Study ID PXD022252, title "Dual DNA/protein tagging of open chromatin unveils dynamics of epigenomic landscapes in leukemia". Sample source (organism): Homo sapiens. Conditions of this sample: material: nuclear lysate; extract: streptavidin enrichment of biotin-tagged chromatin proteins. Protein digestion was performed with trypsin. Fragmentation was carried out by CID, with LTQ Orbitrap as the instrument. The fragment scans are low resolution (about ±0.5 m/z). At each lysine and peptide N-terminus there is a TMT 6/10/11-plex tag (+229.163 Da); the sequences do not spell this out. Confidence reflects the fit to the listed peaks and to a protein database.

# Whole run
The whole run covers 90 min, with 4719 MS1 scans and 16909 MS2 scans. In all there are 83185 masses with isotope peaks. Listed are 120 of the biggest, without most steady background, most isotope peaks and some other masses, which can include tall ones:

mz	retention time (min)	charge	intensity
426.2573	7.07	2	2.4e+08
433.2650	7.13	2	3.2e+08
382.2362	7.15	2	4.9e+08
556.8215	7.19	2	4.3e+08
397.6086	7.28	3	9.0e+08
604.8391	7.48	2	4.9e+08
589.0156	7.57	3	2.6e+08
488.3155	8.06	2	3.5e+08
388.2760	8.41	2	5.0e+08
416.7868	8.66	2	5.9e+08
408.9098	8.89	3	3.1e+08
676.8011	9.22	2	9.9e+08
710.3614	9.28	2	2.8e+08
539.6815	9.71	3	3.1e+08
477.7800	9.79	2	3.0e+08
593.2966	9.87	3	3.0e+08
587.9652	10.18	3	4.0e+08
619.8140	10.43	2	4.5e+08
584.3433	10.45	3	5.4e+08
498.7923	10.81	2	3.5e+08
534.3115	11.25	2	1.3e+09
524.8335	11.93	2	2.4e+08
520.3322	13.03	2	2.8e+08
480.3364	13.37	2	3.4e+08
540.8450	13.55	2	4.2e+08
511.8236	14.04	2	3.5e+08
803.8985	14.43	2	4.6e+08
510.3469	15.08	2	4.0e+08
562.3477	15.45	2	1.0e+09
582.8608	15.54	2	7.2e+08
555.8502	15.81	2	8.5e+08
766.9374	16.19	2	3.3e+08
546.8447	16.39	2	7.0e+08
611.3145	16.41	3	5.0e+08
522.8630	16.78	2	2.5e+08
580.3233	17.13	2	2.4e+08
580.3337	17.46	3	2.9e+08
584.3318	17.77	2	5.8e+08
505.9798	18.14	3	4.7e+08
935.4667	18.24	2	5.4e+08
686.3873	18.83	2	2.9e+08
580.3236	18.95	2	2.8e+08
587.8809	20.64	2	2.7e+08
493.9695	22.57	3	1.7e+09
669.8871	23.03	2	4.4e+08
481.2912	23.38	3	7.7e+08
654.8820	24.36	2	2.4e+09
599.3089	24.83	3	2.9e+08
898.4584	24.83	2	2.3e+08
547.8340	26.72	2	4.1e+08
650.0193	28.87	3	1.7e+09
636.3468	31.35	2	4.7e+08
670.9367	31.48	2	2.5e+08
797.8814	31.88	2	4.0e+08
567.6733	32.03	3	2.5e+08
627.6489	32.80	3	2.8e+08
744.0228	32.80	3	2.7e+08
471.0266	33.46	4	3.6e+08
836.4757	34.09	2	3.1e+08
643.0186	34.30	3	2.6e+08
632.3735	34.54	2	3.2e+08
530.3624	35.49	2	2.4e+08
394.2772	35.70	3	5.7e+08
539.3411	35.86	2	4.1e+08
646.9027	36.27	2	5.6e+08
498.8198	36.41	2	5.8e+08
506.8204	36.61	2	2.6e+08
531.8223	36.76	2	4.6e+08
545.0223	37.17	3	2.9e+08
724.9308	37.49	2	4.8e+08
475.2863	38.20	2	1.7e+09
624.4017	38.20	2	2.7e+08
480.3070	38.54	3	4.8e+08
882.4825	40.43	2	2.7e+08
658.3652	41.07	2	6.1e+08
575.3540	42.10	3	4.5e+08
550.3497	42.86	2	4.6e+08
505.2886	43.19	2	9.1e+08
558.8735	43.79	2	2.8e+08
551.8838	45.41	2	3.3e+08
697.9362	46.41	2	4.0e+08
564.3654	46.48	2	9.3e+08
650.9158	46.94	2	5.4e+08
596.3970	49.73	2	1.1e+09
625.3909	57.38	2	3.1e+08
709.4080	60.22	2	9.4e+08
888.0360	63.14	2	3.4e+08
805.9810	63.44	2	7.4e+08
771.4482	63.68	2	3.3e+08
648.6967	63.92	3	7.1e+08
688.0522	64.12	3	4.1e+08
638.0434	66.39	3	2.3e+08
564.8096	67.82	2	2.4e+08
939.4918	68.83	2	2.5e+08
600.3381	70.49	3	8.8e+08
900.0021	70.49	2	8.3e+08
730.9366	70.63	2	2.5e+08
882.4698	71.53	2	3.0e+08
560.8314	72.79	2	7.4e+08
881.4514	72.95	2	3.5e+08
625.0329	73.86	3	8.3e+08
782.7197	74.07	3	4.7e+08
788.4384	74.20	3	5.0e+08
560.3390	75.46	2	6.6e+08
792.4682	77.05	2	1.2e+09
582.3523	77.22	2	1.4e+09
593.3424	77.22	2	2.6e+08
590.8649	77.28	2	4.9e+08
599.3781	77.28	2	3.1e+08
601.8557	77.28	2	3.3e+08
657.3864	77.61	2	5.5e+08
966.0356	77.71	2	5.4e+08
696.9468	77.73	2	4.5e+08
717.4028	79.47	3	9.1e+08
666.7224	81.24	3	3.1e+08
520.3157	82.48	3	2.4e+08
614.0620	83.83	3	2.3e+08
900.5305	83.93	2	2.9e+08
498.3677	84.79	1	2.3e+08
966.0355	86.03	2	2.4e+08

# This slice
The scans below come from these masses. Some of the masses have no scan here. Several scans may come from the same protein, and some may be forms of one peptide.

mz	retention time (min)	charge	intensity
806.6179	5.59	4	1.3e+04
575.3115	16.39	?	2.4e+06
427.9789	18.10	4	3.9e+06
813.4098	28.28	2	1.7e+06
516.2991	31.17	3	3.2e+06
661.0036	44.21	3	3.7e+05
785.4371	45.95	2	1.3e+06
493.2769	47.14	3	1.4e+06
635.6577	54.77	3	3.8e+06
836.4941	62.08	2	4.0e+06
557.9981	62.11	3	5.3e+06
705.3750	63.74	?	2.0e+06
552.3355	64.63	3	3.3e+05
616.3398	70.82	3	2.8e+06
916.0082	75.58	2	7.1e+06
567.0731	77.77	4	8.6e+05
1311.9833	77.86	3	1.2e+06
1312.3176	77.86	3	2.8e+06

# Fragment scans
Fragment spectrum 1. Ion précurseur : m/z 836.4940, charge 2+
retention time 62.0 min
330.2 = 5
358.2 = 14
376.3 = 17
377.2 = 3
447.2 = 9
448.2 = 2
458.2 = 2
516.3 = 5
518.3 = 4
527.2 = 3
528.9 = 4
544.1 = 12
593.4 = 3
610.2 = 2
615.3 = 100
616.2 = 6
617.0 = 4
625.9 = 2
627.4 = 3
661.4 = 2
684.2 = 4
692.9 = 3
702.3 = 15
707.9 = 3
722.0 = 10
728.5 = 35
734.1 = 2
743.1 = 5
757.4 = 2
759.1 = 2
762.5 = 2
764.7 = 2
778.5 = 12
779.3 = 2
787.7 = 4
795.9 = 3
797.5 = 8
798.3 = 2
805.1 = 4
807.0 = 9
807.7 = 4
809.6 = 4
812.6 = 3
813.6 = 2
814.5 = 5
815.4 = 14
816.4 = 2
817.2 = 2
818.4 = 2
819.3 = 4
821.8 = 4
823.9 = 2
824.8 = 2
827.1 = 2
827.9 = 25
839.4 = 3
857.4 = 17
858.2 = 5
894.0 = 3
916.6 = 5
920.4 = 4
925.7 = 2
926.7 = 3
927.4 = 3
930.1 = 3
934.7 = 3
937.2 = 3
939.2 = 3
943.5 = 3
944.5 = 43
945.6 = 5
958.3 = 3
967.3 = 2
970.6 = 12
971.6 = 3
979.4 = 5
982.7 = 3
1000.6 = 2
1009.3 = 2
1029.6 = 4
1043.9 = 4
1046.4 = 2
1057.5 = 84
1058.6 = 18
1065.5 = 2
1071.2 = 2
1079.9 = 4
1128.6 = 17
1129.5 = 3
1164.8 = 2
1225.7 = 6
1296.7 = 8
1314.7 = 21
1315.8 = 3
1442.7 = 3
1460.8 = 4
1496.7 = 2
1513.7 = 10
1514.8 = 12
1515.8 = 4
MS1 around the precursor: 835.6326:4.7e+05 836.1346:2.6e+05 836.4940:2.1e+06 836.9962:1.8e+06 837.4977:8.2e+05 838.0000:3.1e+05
Annotation: 330.2 a1 | 358.2 b1 | 376.3 y1 | 377.2 y1 iso1 | 447.2 y2 | 448.2 y2 iso1 | 516.3 a2 | 518.3 y3 | 527.2 b2-NH3 | 544.1 b2 | 615.3 b3 or y4 | 702.3 b4 | 728.5 y5 | 797.5 b5-H2O | 815.4 b5 | 816.4 b5 iso1 | 839.4 y6-H2O | 857.4 y6 | 858.2 y6 iso1 | 927.4 b6-NH3 | 944.5 b6 | 945.6 b6 iso1 | 970.6 y7 | 971.6 y7 iso1 | 1029.6 a7 | 1057.5 y8 or b7 | 1128.6 y9 | 1129.5 y9 iso1 | 1225.7 b9 | 1314.7 y10 | 1315.8 y10 iso1
Matches: {"QWASLELPAAK": "secure, 99%"}

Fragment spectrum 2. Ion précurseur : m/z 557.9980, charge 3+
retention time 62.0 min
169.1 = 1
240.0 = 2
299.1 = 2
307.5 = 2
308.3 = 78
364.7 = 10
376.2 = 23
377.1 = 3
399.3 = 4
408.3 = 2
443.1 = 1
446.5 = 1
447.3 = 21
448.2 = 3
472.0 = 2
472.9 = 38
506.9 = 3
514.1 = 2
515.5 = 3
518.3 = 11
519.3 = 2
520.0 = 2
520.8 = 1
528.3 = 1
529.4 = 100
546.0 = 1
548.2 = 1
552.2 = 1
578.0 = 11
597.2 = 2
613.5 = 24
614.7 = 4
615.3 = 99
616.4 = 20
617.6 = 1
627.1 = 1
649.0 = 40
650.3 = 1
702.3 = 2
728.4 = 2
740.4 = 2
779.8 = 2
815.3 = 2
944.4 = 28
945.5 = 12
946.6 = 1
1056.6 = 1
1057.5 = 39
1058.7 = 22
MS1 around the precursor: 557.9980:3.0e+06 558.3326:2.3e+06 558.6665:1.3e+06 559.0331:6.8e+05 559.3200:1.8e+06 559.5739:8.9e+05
The same neutral mass as scan 1, at another charge and at about the same time. The peaks in common include that scan's b4, b6, y1, y2, y3 and y5.
Annotation: 308.3 y4++ or b3++ | 364.7 y5++ | 376.2 y1 | 377.1 y1 iso1 | 399.3 b5-H2O++ | 408.3 b5++ | 447.3 y2 | 448.2 y2 iso1 | 472.9 b6++ | 518.3 y3 | 519.3 y3 iso1 | 529.4 y8++ or b7++ | 578.0 b8++ | 613.5 b9++ | 615.3 y4 | 616.4 y4 iso1 | 649.0 b10++ | 702.3 b4 | 728.4 y5 | 944.4 b6 | 945.5 b6 iso1 | 1057.5 b7 or y8
Matches: {"QWASLELPAAK": "secure, 99%"}

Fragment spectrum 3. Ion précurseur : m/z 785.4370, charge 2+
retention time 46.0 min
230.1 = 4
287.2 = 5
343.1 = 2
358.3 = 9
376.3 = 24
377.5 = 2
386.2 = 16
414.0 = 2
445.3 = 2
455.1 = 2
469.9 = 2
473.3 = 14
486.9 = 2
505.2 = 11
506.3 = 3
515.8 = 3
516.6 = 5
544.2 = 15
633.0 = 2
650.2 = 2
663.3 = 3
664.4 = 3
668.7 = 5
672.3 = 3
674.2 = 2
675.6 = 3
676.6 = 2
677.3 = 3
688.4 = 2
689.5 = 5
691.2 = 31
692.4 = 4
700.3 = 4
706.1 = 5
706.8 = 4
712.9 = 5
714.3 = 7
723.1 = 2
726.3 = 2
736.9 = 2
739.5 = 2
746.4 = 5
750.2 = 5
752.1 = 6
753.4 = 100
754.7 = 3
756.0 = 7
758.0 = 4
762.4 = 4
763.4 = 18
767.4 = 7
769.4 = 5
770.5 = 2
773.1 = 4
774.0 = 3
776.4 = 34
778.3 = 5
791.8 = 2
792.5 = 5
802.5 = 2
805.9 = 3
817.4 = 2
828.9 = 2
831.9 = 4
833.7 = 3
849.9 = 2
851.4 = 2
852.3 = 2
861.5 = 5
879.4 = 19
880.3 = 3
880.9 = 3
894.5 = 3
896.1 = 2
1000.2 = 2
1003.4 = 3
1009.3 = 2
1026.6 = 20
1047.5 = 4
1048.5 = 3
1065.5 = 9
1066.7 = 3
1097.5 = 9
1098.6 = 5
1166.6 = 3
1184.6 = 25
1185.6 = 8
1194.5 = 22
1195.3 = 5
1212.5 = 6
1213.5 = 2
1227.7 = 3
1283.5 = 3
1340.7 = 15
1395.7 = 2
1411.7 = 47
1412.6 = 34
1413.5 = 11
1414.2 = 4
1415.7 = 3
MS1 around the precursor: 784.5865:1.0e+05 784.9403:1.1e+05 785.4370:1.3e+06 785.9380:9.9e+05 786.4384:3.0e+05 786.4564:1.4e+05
Annotation: 287.2 b1 | 358.3 a2 or y1-H2O | 376.3 y1 | 386.2 b2 | 445.3 a3 | 455.1 b3-H2O | 473.3 b3 | 505.2 y2 | 506.3 y2 iso1 | 544.2 b4 | 691.2 y3 or b5 | 776.4 parent-H2O++ | 778.3 b6 | 792.5 y4 | 851.4 a7 | 879.4 y5 or b7 | 1026.6 y6 | 1047.5 b8-H2O | 1048.5 b8-H2O iso1 | 1065.5 b8 | 1066.7 b8 iso1 | 1097.5 y7 | 1098.6 y7 iso1 | 1184.6 y8 | 1185.6 y8 iso1 | 1194.5 b9 | 1195.3 b9 iso1
Matches: {"GVSAFSTWEK": "secure, 99%"}

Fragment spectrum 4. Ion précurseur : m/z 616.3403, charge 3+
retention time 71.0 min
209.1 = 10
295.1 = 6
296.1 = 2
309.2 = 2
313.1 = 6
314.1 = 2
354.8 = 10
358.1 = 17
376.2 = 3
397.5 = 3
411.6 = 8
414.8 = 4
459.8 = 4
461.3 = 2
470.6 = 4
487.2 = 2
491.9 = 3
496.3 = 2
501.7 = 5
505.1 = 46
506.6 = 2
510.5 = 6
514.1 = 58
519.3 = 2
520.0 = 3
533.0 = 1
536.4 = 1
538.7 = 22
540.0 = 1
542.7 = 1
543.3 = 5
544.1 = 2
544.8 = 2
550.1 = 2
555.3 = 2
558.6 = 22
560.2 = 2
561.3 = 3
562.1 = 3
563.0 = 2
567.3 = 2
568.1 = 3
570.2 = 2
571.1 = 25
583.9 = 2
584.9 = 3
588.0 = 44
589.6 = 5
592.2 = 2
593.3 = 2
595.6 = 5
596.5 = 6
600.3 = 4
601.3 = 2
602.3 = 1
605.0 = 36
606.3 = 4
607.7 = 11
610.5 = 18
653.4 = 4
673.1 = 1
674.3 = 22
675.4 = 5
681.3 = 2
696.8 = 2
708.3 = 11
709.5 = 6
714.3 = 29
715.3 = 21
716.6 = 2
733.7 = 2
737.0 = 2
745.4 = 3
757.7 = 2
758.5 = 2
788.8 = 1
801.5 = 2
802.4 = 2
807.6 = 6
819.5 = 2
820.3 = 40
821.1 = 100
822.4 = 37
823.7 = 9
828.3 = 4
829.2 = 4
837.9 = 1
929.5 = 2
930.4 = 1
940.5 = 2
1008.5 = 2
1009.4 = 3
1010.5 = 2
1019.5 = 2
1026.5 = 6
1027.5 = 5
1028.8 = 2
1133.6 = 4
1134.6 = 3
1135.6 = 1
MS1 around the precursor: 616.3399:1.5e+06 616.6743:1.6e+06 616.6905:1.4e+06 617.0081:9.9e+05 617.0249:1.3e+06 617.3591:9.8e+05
Annotation: 354.8 b4++ | 358.1 y6++ | 414.8 y7++ | 514.1 y9++ | 543.3 b3-H2O | 544.1 b3-H2O iso1 | 561.3 b3 | 567.3 b8++ | 610.5 parent-H2O+++ | 708.3 b4 | 709.5 b4 iso1 | 714.3 y6 | 821.1 b5 | 828.3 y7 | 929.5 y8 | 930.4 y8 iso1 | 1026.5 y9 | 1027.5 y9 iso1 | 1133.6 b8 | 1134.6 b8 iso1
Matches: {"AIFM[+15.9949]IPTNPPPTFR": "secure, 99%"}

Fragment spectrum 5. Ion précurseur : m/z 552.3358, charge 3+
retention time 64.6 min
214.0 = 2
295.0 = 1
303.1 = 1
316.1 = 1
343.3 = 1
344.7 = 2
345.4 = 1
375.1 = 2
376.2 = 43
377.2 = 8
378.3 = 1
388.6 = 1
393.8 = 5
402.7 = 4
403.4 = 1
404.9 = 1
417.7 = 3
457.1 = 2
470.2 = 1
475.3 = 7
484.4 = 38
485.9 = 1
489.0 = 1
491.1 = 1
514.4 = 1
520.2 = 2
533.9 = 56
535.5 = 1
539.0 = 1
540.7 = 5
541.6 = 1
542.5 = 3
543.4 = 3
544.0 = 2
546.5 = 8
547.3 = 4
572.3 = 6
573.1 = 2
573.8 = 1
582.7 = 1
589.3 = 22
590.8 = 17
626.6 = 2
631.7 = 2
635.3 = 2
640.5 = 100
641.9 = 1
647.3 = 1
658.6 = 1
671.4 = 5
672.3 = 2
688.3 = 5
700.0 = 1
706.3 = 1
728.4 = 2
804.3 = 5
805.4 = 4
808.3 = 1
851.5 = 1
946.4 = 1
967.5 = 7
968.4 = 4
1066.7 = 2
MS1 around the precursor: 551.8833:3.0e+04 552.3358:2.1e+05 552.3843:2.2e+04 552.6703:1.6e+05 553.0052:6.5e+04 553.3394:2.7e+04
Annotation: 376.2 y1 | 377.2 y1 iso1 | 393.8 b6-H2O++ | 402.7 b6++ | 475.3 y2 | 484.4 b7++ | 533.9 b8++ | 546.5 parent-H2O+++ | 572.3 y3-NH3 | 573.1 y3-NH3 iso1 | 589.3 y3 | 590.8 b9++ | 640.5 b10++ | 671.4 y4-NH3 | 672.3 y4-NH3 iso1 | 688.3 y4 | 967.5 b7 | 968.4 b7 iso1 | 1066.7 b8
Matches: {"AAIATFYVNVK": "secure, 99%"}

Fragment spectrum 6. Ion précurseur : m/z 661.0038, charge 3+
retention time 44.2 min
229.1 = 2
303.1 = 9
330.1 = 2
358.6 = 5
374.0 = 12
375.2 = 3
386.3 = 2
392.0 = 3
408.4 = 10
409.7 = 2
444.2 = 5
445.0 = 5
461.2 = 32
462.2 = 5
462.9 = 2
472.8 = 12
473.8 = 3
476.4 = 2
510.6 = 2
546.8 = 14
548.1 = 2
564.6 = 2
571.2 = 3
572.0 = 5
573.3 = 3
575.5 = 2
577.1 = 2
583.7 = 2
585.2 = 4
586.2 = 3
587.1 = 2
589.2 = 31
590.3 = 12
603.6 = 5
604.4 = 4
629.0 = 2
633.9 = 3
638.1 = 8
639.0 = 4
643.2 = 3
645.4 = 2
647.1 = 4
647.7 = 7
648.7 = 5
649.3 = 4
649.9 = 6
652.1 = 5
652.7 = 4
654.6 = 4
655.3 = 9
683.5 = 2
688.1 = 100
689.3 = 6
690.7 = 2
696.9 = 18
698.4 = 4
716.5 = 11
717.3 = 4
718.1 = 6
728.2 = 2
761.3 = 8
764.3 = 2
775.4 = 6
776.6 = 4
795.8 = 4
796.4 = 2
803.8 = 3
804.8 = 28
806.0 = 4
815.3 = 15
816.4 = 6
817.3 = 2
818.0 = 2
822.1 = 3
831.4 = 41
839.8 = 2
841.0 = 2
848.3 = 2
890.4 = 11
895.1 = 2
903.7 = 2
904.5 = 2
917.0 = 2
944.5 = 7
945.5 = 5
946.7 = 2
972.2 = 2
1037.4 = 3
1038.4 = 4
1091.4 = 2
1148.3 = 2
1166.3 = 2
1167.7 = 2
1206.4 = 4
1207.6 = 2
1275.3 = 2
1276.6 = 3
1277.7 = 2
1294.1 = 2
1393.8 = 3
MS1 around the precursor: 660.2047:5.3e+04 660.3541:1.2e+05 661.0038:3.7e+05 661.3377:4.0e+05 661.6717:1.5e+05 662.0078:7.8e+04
Annotation: 303.1 y2 | 374.0 y3 | 386.3 b2 | 408.4 b6++ | 444.2 y4-NH3 | 461.2 y4 | 462.2 y4 iso1 | 472.8 b7++ | 583.7 y10++ | 589.2 y5 | 590.3 y5 iso1 | 655.3 parent-H2O+++ | 688.1 b11-H2O++ or y6 | 696.9 b11++ | 698.4 b5-H2O | 716.5 b5 | 717.3 b5 iso1 | 761.3 b12++ | 775.4 y7 | 804.8 b13++ | 815.3 b6 | 816.4 b6 iso1 | 890.4 y8 | 944.5 b7 | 1037.4 y9 | 1091.4 b8 | 1276.6 b10-NH3 | 1277.7 b10-NH3 iso1
Matches: {"GVQAMVEFDSVQSAQR": "secure, 99%"}

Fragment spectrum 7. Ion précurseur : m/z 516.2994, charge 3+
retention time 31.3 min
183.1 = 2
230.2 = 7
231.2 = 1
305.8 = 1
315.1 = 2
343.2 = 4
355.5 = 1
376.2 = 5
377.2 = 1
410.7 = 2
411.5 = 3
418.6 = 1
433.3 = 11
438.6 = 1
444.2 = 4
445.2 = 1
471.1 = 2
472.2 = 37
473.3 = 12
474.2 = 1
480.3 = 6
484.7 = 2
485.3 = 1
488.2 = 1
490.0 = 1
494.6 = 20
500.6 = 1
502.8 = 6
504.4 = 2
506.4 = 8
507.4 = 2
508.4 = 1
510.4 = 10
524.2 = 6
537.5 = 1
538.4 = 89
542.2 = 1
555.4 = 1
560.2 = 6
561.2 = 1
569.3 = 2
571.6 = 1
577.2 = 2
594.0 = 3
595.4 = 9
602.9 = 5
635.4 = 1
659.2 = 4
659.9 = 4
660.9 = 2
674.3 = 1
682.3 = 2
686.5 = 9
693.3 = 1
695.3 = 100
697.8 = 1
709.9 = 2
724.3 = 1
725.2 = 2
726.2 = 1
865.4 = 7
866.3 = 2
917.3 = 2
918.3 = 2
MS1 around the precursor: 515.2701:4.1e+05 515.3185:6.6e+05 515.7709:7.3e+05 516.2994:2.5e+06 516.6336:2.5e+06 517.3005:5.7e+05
Annotation: 343.2 b1 | 376.2 y1 | 377.2 y1 iso1 | 433.3 y6++ | 444.2 a2 | 472.2 b2 | 473.3 y2 | 474.2 y2 iso1 | 494.6 b7++ | 510.4 parent-H2O+++ | 538.4 y8++ | 560.2 y3 | 561.2 y3 iso1 | 602.9 y9++ | 682.3 b4 | 865.4 y6 | 866.3 y6 iso1
Matches: {"IEPIPGESPK, carrying a sodium ion in place of a proton (+21.982 Da) at an undetermined site": "probable, 90%"}

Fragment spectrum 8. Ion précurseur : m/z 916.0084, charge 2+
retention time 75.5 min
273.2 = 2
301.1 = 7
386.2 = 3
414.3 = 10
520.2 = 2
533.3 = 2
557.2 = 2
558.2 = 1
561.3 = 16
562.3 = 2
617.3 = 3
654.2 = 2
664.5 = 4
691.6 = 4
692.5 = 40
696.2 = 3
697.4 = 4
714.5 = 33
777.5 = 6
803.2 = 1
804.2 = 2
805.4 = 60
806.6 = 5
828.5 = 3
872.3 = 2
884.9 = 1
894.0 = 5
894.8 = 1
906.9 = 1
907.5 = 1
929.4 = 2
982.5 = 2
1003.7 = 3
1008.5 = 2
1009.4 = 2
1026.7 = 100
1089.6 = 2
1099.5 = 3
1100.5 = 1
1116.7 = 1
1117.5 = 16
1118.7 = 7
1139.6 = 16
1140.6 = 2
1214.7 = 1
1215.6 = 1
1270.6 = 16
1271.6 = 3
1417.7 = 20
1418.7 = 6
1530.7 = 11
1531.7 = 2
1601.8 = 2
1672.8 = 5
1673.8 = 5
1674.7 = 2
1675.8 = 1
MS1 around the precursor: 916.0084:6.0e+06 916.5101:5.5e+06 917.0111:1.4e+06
Relative to scan 4, the neutral mass is about 16.00 Da lighter. Recurring here: scan 4's b3, y6, y7, y8 and y9. Moved by the same mass: that scan's b4 to 692.5, b5 to 805.4, b8 to 1117.5.
Annotation: 273.2 a1 | 301.1 b1 | 386.2 a2 | 414.3 b2 | 520.2 y4 | 533.3 a3 | 561.3 b3 | 562.3 b3 iso1 | 617.3 y5 | 664.5 a4 | 692.5 b4 | 697.4 y6-NH3 | 714.5 y6 | 777.5 a5 | 805.4 b5 | 806.6 b5 iso1 | 828.5 y7 | 929.4 y8 | 1003.7 b7 | 1008.5 y9-H2O | 1009.4 y9-NH3 | 1026.7 y9 | 1089.6 a8 | 1099.5 b8-H2O | 1117.5 b8 | 1118.7 b8 iso1 | 1139.6 y10 | 1140.6 y10 iso1 | 1214.7 b9 | 1215.6 b9 iso1 | 1270.6 y11 | 1271.6 y11 iso1 | 1417.7 y12 | 1418.7 y12 iso1 | 1530.7 y13 | 1531.7 y13 iso1
Matches: {"AIFMIPTNPPPTFR": "secure, 99%"}

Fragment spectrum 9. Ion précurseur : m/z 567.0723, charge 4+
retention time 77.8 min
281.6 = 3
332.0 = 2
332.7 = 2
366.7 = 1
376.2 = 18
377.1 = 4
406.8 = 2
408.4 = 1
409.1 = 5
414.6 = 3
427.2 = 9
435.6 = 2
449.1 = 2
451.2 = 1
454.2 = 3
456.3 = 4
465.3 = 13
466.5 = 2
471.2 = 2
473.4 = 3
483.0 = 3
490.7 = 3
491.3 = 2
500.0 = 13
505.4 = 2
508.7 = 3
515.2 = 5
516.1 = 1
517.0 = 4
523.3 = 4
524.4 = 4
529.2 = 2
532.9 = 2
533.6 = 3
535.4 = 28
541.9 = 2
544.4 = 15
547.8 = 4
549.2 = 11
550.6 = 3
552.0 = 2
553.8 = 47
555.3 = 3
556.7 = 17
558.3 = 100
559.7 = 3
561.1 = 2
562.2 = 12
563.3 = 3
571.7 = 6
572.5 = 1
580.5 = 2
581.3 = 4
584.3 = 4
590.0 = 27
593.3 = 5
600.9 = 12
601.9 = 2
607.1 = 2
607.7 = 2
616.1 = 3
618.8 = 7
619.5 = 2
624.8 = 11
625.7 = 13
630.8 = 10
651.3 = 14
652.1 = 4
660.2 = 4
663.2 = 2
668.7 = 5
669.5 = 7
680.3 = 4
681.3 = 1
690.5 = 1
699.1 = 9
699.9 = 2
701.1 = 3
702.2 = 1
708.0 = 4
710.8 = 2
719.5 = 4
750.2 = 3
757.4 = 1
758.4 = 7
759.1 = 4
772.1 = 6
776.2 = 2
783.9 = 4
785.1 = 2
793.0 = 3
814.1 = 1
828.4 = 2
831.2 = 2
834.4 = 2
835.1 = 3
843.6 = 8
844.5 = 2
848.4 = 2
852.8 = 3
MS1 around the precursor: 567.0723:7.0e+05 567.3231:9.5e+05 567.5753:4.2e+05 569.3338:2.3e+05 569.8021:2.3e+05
Annotation: 376.2 y1 | 377.1 y1 iso1 | 465.3 b6++ | 535.4 b8-H2O++ | 544.4 b8++ | 562.2 y2 | 563.3 y2 iso1 | 584.3 b3 | 590.0 y8++ | 600.9 b9++ | 625.7 y9++ | 651.3 b10++ | 699.1 b11-H2O++ or b4
Matches: {"QLLDETSAITLTSTWK": "secure, 99%"}

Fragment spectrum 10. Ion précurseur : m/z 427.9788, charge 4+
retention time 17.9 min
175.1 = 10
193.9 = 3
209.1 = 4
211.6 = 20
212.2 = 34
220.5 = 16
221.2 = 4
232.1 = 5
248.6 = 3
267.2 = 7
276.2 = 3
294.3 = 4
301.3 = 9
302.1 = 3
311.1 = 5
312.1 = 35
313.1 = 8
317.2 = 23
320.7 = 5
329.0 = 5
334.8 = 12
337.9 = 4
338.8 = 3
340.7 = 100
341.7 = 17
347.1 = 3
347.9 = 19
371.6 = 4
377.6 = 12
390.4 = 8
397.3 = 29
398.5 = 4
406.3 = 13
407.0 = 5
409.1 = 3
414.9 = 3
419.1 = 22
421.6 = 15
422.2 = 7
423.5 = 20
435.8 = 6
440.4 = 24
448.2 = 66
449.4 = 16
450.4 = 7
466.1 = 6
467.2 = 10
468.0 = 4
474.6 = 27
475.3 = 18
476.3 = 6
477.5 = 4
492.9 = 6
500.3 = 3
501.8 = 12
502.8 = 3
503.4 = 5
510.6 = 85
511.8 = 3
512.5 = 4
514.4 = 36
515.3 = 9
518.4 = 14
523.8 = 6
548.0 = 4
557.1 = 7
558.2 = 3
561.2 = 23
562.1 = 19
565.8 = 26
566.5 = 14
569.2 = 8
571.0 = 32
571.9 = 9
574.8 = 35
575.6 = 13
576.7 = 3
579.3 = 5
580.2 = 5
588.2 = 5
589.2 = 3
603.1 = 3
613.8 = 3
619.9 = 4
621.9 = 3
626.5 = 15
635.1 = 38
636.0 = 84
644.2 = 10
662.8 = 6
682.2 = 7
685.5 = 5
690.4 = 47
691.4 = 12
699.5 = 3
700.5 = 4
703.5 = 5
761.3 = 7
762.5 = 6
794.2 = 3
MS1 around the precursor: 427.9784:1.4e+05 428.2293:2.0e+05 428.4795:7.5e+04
Annotation: 175.1 y1 | 301.3 b1 | 312.1 y2 | 340.7 y8+++ | 397.3 y6-H2O++ | 406.3 y6++ | 423.5 parent-H2O++++ | 448.2 b2 | 449.4 b2 iso1 | 474.6 y7++ | 510.6 y8++ | 514.4 b7++ | 561.2 b3 | 569.2 y4 | 571.0 b8++ | 574.8 y9++ | 626.5 b9-H2O++ | 635.1 b9++ | 682.2 y5 | 690.4 b4 | 691.4 b4 iso1
Matches: {"AFLEAHELEQHR": "secure, 99%"}

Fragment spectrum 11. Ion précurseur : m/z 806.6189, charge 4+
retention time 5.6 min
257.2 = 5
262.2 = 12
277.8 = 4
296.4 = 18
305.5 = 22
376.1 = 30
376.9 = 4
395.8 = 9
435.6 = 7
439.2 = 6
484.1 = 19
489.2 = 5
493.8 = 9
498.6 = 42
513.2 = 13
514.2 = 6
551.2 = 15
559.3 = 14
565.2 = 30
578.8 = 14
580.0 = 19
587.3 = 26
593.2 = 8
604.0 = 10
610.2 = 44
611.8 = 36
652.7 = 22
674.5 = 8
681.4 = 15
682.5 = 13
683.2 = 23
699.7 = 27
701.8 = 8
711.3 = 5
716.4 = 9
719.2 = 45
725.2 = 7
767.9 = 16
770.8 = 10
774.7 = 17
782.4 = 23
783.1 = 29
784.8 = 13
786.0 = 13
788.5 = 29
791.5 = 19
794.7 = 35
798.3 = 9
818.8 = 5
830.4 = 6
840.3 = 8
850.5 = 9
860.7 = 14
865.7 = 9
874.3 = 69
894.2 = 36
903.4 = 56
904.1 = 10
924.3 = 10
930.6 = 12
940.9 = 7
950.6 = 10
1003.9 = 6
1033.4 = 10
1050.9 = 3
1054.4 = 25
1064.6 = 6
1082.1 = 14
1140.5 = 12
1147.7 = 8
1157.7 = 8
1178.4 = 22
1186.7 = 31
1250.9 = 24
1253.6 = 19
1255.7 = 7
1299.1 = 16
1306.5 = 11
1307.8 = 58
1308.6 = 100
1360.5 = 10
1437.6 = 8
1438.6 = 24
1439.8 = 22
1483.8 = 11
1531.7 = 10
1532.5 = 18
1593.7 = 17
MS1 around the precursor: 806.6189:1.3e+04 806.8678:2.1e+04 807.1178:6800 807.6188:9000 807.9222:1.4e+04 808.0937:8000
Annotation: 257.2 y2++ | 376.1 y1 | 513.2 y2 | 514.2 y2 iso1 | 559.3 y7++ or a4 | 587.3 b4 | 593.2 y3-NH3 | 610.2 y3 | 683.2 b15++ | 719.2 b16++ | 725.2 y4 | 783.1 b18++ | 791.5 y27+++ | 794.7 y14++ | 818.8 b19++ | 830.4 y15++ | 840.3 y5 | 865.7 y16++ | 894.2 y17++ | 904.1 b22++ | 1054.4 b26++ | 1186.7 y27++ | 1307.8 b30++ | 1308.6 b14 | 1360.5 y10 | 1531.7 y13
Matches: {"NAGDQHGGGGGGGGGAGAAGGGGGGENYDDPHK": "secure, 99%"}

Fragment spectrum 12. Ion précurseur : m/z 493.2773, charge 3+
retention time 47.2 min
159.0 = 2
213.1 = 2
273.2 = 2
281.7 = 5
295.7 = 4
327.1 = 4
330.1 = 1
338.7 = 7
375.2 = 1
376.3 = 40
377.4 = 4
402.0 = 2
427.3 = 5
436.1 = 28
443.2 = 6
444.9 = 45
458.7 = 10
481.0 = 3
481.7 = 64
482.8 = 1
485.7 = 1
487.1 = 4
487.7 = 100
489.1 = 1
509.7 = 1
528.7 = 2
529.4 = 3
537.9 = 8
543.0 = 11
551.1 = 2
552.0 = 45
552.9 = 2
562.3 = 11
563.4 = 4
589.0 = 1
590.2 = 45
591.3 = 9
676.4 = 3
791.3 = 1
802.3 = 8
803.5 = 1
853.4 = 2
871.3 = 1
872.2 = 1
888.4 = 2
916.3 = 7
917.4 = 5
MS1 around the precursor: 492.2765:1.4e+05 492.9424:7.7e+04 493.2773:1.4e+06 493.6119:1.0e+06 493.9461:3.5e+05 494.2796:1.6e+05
Annotation: 159.0 W immonium | 281.7 y2++ | 338.7 y3++ | 376.3 y1 | 377.4 y1 iso1 | 436.1 y5-NH3++ or y5-H2O++ | 443.2 b2 | 444.9 y5++ | 458.7 b6++ | 543.0 b7-H2O++ | 552.0 b7++ | 562.3 y2 | 563.4 y2 iso1 | 590.2 b3 | 591.3 b3 iso1 | 676.4 y3 | 802.3 b5 | 803.5 b5 iso1 | 888.4 y5 | 916.3 b6 | 917.4 b6 iso1
Matches: {"NVFPDNWK": "secure, 99%"}

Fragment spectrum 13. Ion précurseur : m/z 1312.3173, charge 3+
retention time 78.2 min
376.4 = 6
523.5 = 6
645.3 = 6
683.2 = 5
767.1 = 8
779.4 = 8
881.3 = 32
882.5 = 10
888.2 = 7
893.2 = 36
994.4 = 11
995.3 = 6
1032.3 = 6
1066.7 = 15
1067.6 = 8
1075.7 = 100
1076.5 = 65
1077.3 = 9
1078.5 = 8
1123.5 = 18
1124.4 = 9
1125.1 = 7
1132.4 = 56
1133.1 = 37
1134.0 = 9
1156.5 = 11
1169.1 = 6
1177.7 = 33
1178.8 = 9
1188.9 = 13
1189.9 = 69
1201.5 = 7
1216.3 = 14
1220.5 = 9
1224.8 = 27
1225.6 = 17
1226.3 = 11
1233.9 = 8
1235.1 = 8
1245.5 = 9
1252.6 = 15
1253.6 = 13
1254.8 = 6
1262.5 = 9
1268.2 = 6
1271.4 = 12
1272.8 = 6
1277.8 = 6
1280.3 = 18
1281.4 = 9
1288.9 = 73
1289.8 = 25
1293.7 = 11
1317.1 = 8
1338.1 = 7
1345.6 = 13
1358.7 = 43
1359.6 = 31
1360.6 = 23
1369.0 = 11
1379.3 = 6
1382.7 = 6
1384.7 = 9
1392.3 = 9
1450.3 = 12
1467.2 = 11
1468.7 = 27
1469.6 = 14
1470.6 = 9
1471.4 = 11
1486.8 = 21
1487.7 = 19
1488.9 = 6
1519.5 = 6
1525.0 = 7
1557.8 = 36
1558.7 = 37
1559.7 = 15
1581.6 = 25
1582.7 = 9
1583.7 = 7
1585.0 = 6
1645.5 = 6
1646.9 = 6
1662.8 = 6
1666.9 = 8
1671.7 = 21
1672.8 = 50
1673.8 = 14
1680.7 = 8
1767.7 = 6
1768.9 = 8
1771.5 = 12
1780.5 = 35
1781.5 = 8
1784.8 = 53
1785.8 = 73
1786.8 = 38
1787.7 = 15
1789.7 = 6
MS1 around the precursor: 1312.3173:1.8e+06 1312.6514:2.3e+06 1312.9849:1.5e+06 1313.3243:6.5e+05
Annotation: 376.4 y1 | 523.5 y2 | 645.3 b5 | 881.3 y5 | 882.5 y5 iso1 | 893.2 b15++ | 994.4 y6 | 995.3 y6 iso1 | 1066.7 y16-H2O++ | 1075.7 y16++ | 1123.5 y7 | 1124.4 y7 iso1 | 1132.4 y17++ | 1177.7 b20++ | 1189.9 y18++ | 1233.9 b21++ | 1245.5 b10 | 1252.6 y8 | 1253.6 y8 iso1 | 1277.8 b22++ | 1280.3 y20-H2O++ | 1288.9 y20++ | 1345.6 y21++ | 1358.7 b11 | 1359.6 b11 iso1 | 1467.2 y23++ | 1468.7 y10 | 1469.6 y10 iso1 | 1471.4 b25++ | 1486.8 b12 | 1487.7 b12 iso1 | 1525.0 y24++ | 1557.8 b13 | 1558.7 b13 iso1 | 1581.6 y11 or y25++ | 1662.8 y12-H2O | 1672.8 b14 | 1673.8 b14 iso1 | 1680.7 y12 | 1771.5 b30-H2O++ | 1780.5 b30++ | 1785.8 b15 | 1786.8 b15 iso1
Matches: {"SAGTVELDDQIQAN[+0.9840]LPDEQVLSEEEIDENFK": "favoured, 70%", "SAGTVELDDQIQ[+0.9840]ANLPDEQVLSEEEIDENFK": "outside chance, 10%", "SAGTVELDDQIQANLPDEQ[+0.9840]VLSEEEIDENFK": "outside chance, 10%"}

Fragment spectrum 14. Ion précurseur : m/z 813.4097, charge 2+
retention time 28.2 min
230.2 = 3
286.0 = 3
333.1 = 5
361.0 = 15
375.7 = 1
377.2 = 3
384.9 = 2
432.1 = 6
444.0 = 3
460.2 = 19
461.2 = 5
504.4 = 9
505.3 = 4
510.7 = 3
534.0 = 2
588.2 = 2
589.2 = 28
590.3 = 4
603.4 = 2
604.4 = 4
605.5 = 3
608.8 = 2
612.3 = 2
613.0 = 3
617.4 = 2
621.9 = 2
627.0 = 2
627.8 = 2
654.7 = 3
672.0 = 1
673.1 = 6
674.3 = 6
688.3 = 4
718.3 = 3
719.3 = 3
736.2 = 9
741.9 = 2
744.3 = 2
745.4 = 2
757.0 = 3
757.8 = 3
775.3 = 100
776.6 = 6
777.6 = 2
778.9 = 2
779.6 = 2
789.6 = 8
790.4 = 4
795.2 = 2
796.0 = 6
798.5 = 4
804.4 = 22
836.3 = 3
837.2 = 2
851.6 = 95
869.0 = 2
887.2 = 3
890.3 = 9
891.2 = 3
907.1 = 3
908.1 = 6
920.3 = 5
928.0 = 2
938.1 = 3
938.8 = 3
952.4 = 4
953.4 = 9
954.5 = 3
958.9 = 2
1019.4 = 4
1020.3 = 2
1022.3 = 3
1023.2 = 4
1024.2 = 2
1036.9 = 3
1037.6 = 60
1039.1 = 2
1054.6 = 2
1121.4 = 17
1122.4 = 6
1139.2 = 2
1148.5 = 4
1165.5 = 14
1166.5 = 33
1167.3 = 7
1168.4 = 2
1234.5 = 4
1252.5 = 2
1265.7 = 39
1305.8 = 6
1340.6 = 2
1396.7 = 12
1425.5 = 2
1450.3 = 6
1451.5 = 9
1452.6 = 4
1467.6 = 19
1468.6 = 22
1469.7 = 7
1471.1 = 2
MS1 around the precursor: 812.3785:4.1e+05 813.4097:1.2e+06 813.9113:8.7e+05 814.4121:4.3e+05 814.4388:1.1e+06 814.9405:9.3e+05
Compared with scan 6, the neutral mass is about 355.18 Da lighter. The peaks in common include scan 6's y7 and y8. Moved by the same mass: scan 6's b5 to 361.0 (b1 here), b6 to 460.2 (b2 here), b8 to 736.2 (b4 here).
Annotation: 286.0 y2-NH3 | 333.1 a1 | 361.0 b1 | 432.1 a2 | 460.2 b2 | 589.2 y5 or b3 | 688.3 y6 | 718.3 b4-H2O | 736.2 b4 | 775.3 y7 | 804.4 parent-H2O++ | 851.6 b5 | 890.3 y8 | 891.2 y8 iso1 | 920.3 b6-H2O | 1037.6 y9 or b7 | 1165.5 b8 | 1166.5 y10 | 1167.3 y10 iso1 | 1234.5 b9-H2O | 1252.5 b9 | 1265.7 y11 | 1451.5 b11 | 1452.6 b11 iso1
Matches: {"MVEFDSVQSAQR": "secure, 99%"}

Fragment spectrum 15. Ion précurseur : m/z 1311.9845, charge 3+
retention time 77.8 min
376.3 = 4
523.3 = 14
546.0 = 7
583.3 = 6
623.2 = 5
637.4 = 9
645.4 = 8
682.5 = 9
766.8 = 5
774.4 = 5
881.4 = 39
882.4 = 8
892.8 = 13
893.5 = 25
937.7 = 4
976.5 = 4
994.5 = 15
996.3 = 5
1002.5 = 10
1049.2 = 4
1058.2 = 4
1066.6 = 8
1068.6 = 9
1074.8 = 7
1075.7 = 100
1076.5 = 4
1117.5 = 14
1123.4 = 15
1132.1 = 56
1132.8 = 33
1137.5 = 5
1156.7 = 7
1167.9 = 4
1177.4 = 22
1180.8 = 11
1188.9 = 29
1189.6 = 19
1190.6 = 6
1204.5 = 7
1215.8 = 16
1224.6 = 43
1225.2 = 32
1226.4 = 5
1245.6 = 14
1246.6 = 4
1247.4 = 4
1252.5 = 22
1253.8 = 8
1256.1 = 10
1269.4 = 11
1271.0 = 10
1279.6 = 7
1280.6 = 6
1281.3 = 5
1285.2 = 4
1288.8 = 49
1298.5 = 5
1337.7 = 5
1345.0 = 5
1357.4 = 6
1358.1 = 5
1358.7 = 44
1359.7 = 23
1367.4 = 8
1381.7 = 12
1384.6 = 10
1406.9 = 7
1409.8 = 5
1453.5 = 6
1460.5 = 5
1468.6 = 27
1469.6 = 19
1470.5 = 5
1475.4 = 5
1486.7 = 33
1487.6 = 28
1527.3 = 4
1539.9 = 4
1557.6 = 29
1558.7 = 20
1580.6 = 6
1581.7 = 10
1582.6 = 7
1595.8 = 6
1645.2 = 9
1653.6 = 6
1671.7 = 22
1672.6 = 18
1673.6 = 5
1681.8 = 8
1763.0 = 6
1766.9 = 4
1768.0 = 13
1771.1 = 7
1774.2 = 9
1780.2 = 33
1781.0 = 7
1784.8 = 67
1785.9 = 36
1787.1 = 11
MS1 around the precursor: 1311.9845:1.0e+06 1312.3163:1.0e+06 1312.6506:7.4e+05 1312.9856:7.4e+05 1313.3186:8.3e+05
Annotation: 376.3 y1 | 523.3 y2 | 637.4 y3 | 645.4 b5 | 774.4 b6 | 881.4 y5 | 882.4 y5 iso1 | 893.5 b15++ | 976.5 y6-H2O | 994.5 y6 | 1002.5 b8 | 1075.7 y16++ | 1117.5 b9 | 1132.1 y17++ | 1177.4 b20++ | 1188.9 y18++ | 1224.6 y19++ | 1245.6 b10 | 1246.6 b10 iso1 | 1252.5 y8 | 1279.6 y20-H2O++ | 1288.8 y20++ | 1358.7 b11 | 1359.7 b11 iso1 | 1381.7 y9 | 1468.6 y10 | 1486.7 b12 | 1487.6 b12 iso1 | 1527.3 b26++ | 1557.6 b13 | 1558.7 b13 iso1 | 1581.7 y11 | 1582.6 y11 iso1 | 1645.2 y26++ | 1671.7 b14 | 1672.6 b14 iso1 | 1766.9 b15-H2O | 1774.2 y29++ | 1780.2 b30++ | 1784.8 b15 | 1785.9 b15 iso1
Matches: {"SAGTVELDDQIQANLPDEQVLSEEEIDENFK": "secure, 99%"}

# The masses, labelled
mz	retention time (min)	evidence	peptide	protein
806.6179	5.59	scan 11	NAGDQHGGGGGGGGGAGAAGGGGGGENYDDPHK	HNRNPL
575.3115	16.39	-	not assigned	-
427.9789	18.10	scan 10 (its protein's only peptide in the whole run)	AFLEAHELEQHR	ZNF629 (rests on one peptide)
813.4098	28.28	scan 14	MVEFDSVQSAQR	HNRNPL
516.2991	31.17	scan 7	IEPIPGESPK, carrying a sodium ion in place of a proton (+21.982 Da) at an undetermined site	EIF5B
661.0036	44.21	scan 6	GVQAMVEFDSVQSAQR	HNRNPL
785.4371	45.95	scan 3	GVSAFSTWEK	TCERG1 (or a close relative)
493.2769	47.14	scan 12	NVFPDNWK	STK3
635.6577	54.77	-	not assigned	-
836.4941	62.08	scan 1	QWASLELPAAK	CHORDC1
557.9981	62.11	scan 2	QWASLELPAAK	CHORDC1
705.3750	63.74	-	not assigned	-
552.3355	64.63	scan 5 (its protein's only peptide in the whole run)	AAIATFYVNVK	CENPU (rests on one peptide)
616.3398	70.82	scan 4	AIFM[+15.9949]IPTNPPPTFR	STK3 (or a close relative)
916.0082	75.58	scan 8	AIFMIPTNPPPTFR	STK3 (or a close relative)
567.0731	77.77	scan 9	QLLDETSAITLTSTWK	TCERG1
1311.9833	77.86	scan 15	SAGTVELDDQIQANLPDEQVLSEEEIDENFK	CAPN1
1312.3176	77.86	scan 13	SAGTVELDDQIQAN[+0.9840]LPDEQVLSEEEIDENFK (site uncertain)	CAPN1

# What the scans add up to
- Scans 3 and 9: 2 peptides of Transcription elongation regulator 1 (TCERG1, O14776). These scans cover residues 674-683 and 963-978 of its 1098 residues. 1 of the peptides could also come from a close relative.
- Scans 4, 8 and 12: 2 peptides of Serine/threonine-protein kinase 3 (STK3, Q13188). These scans cover residues 229-242 and 423-430 of its 491 residues. 1 of the peptides could also come from a close relative.
- Scans 6, 11 and 14: 3 peptides of Heterogeneous nuclear ribonucleoprotein L (HNRNPL, P14866). These scans cover residues 65-97 and 231-246 of its 589 residues.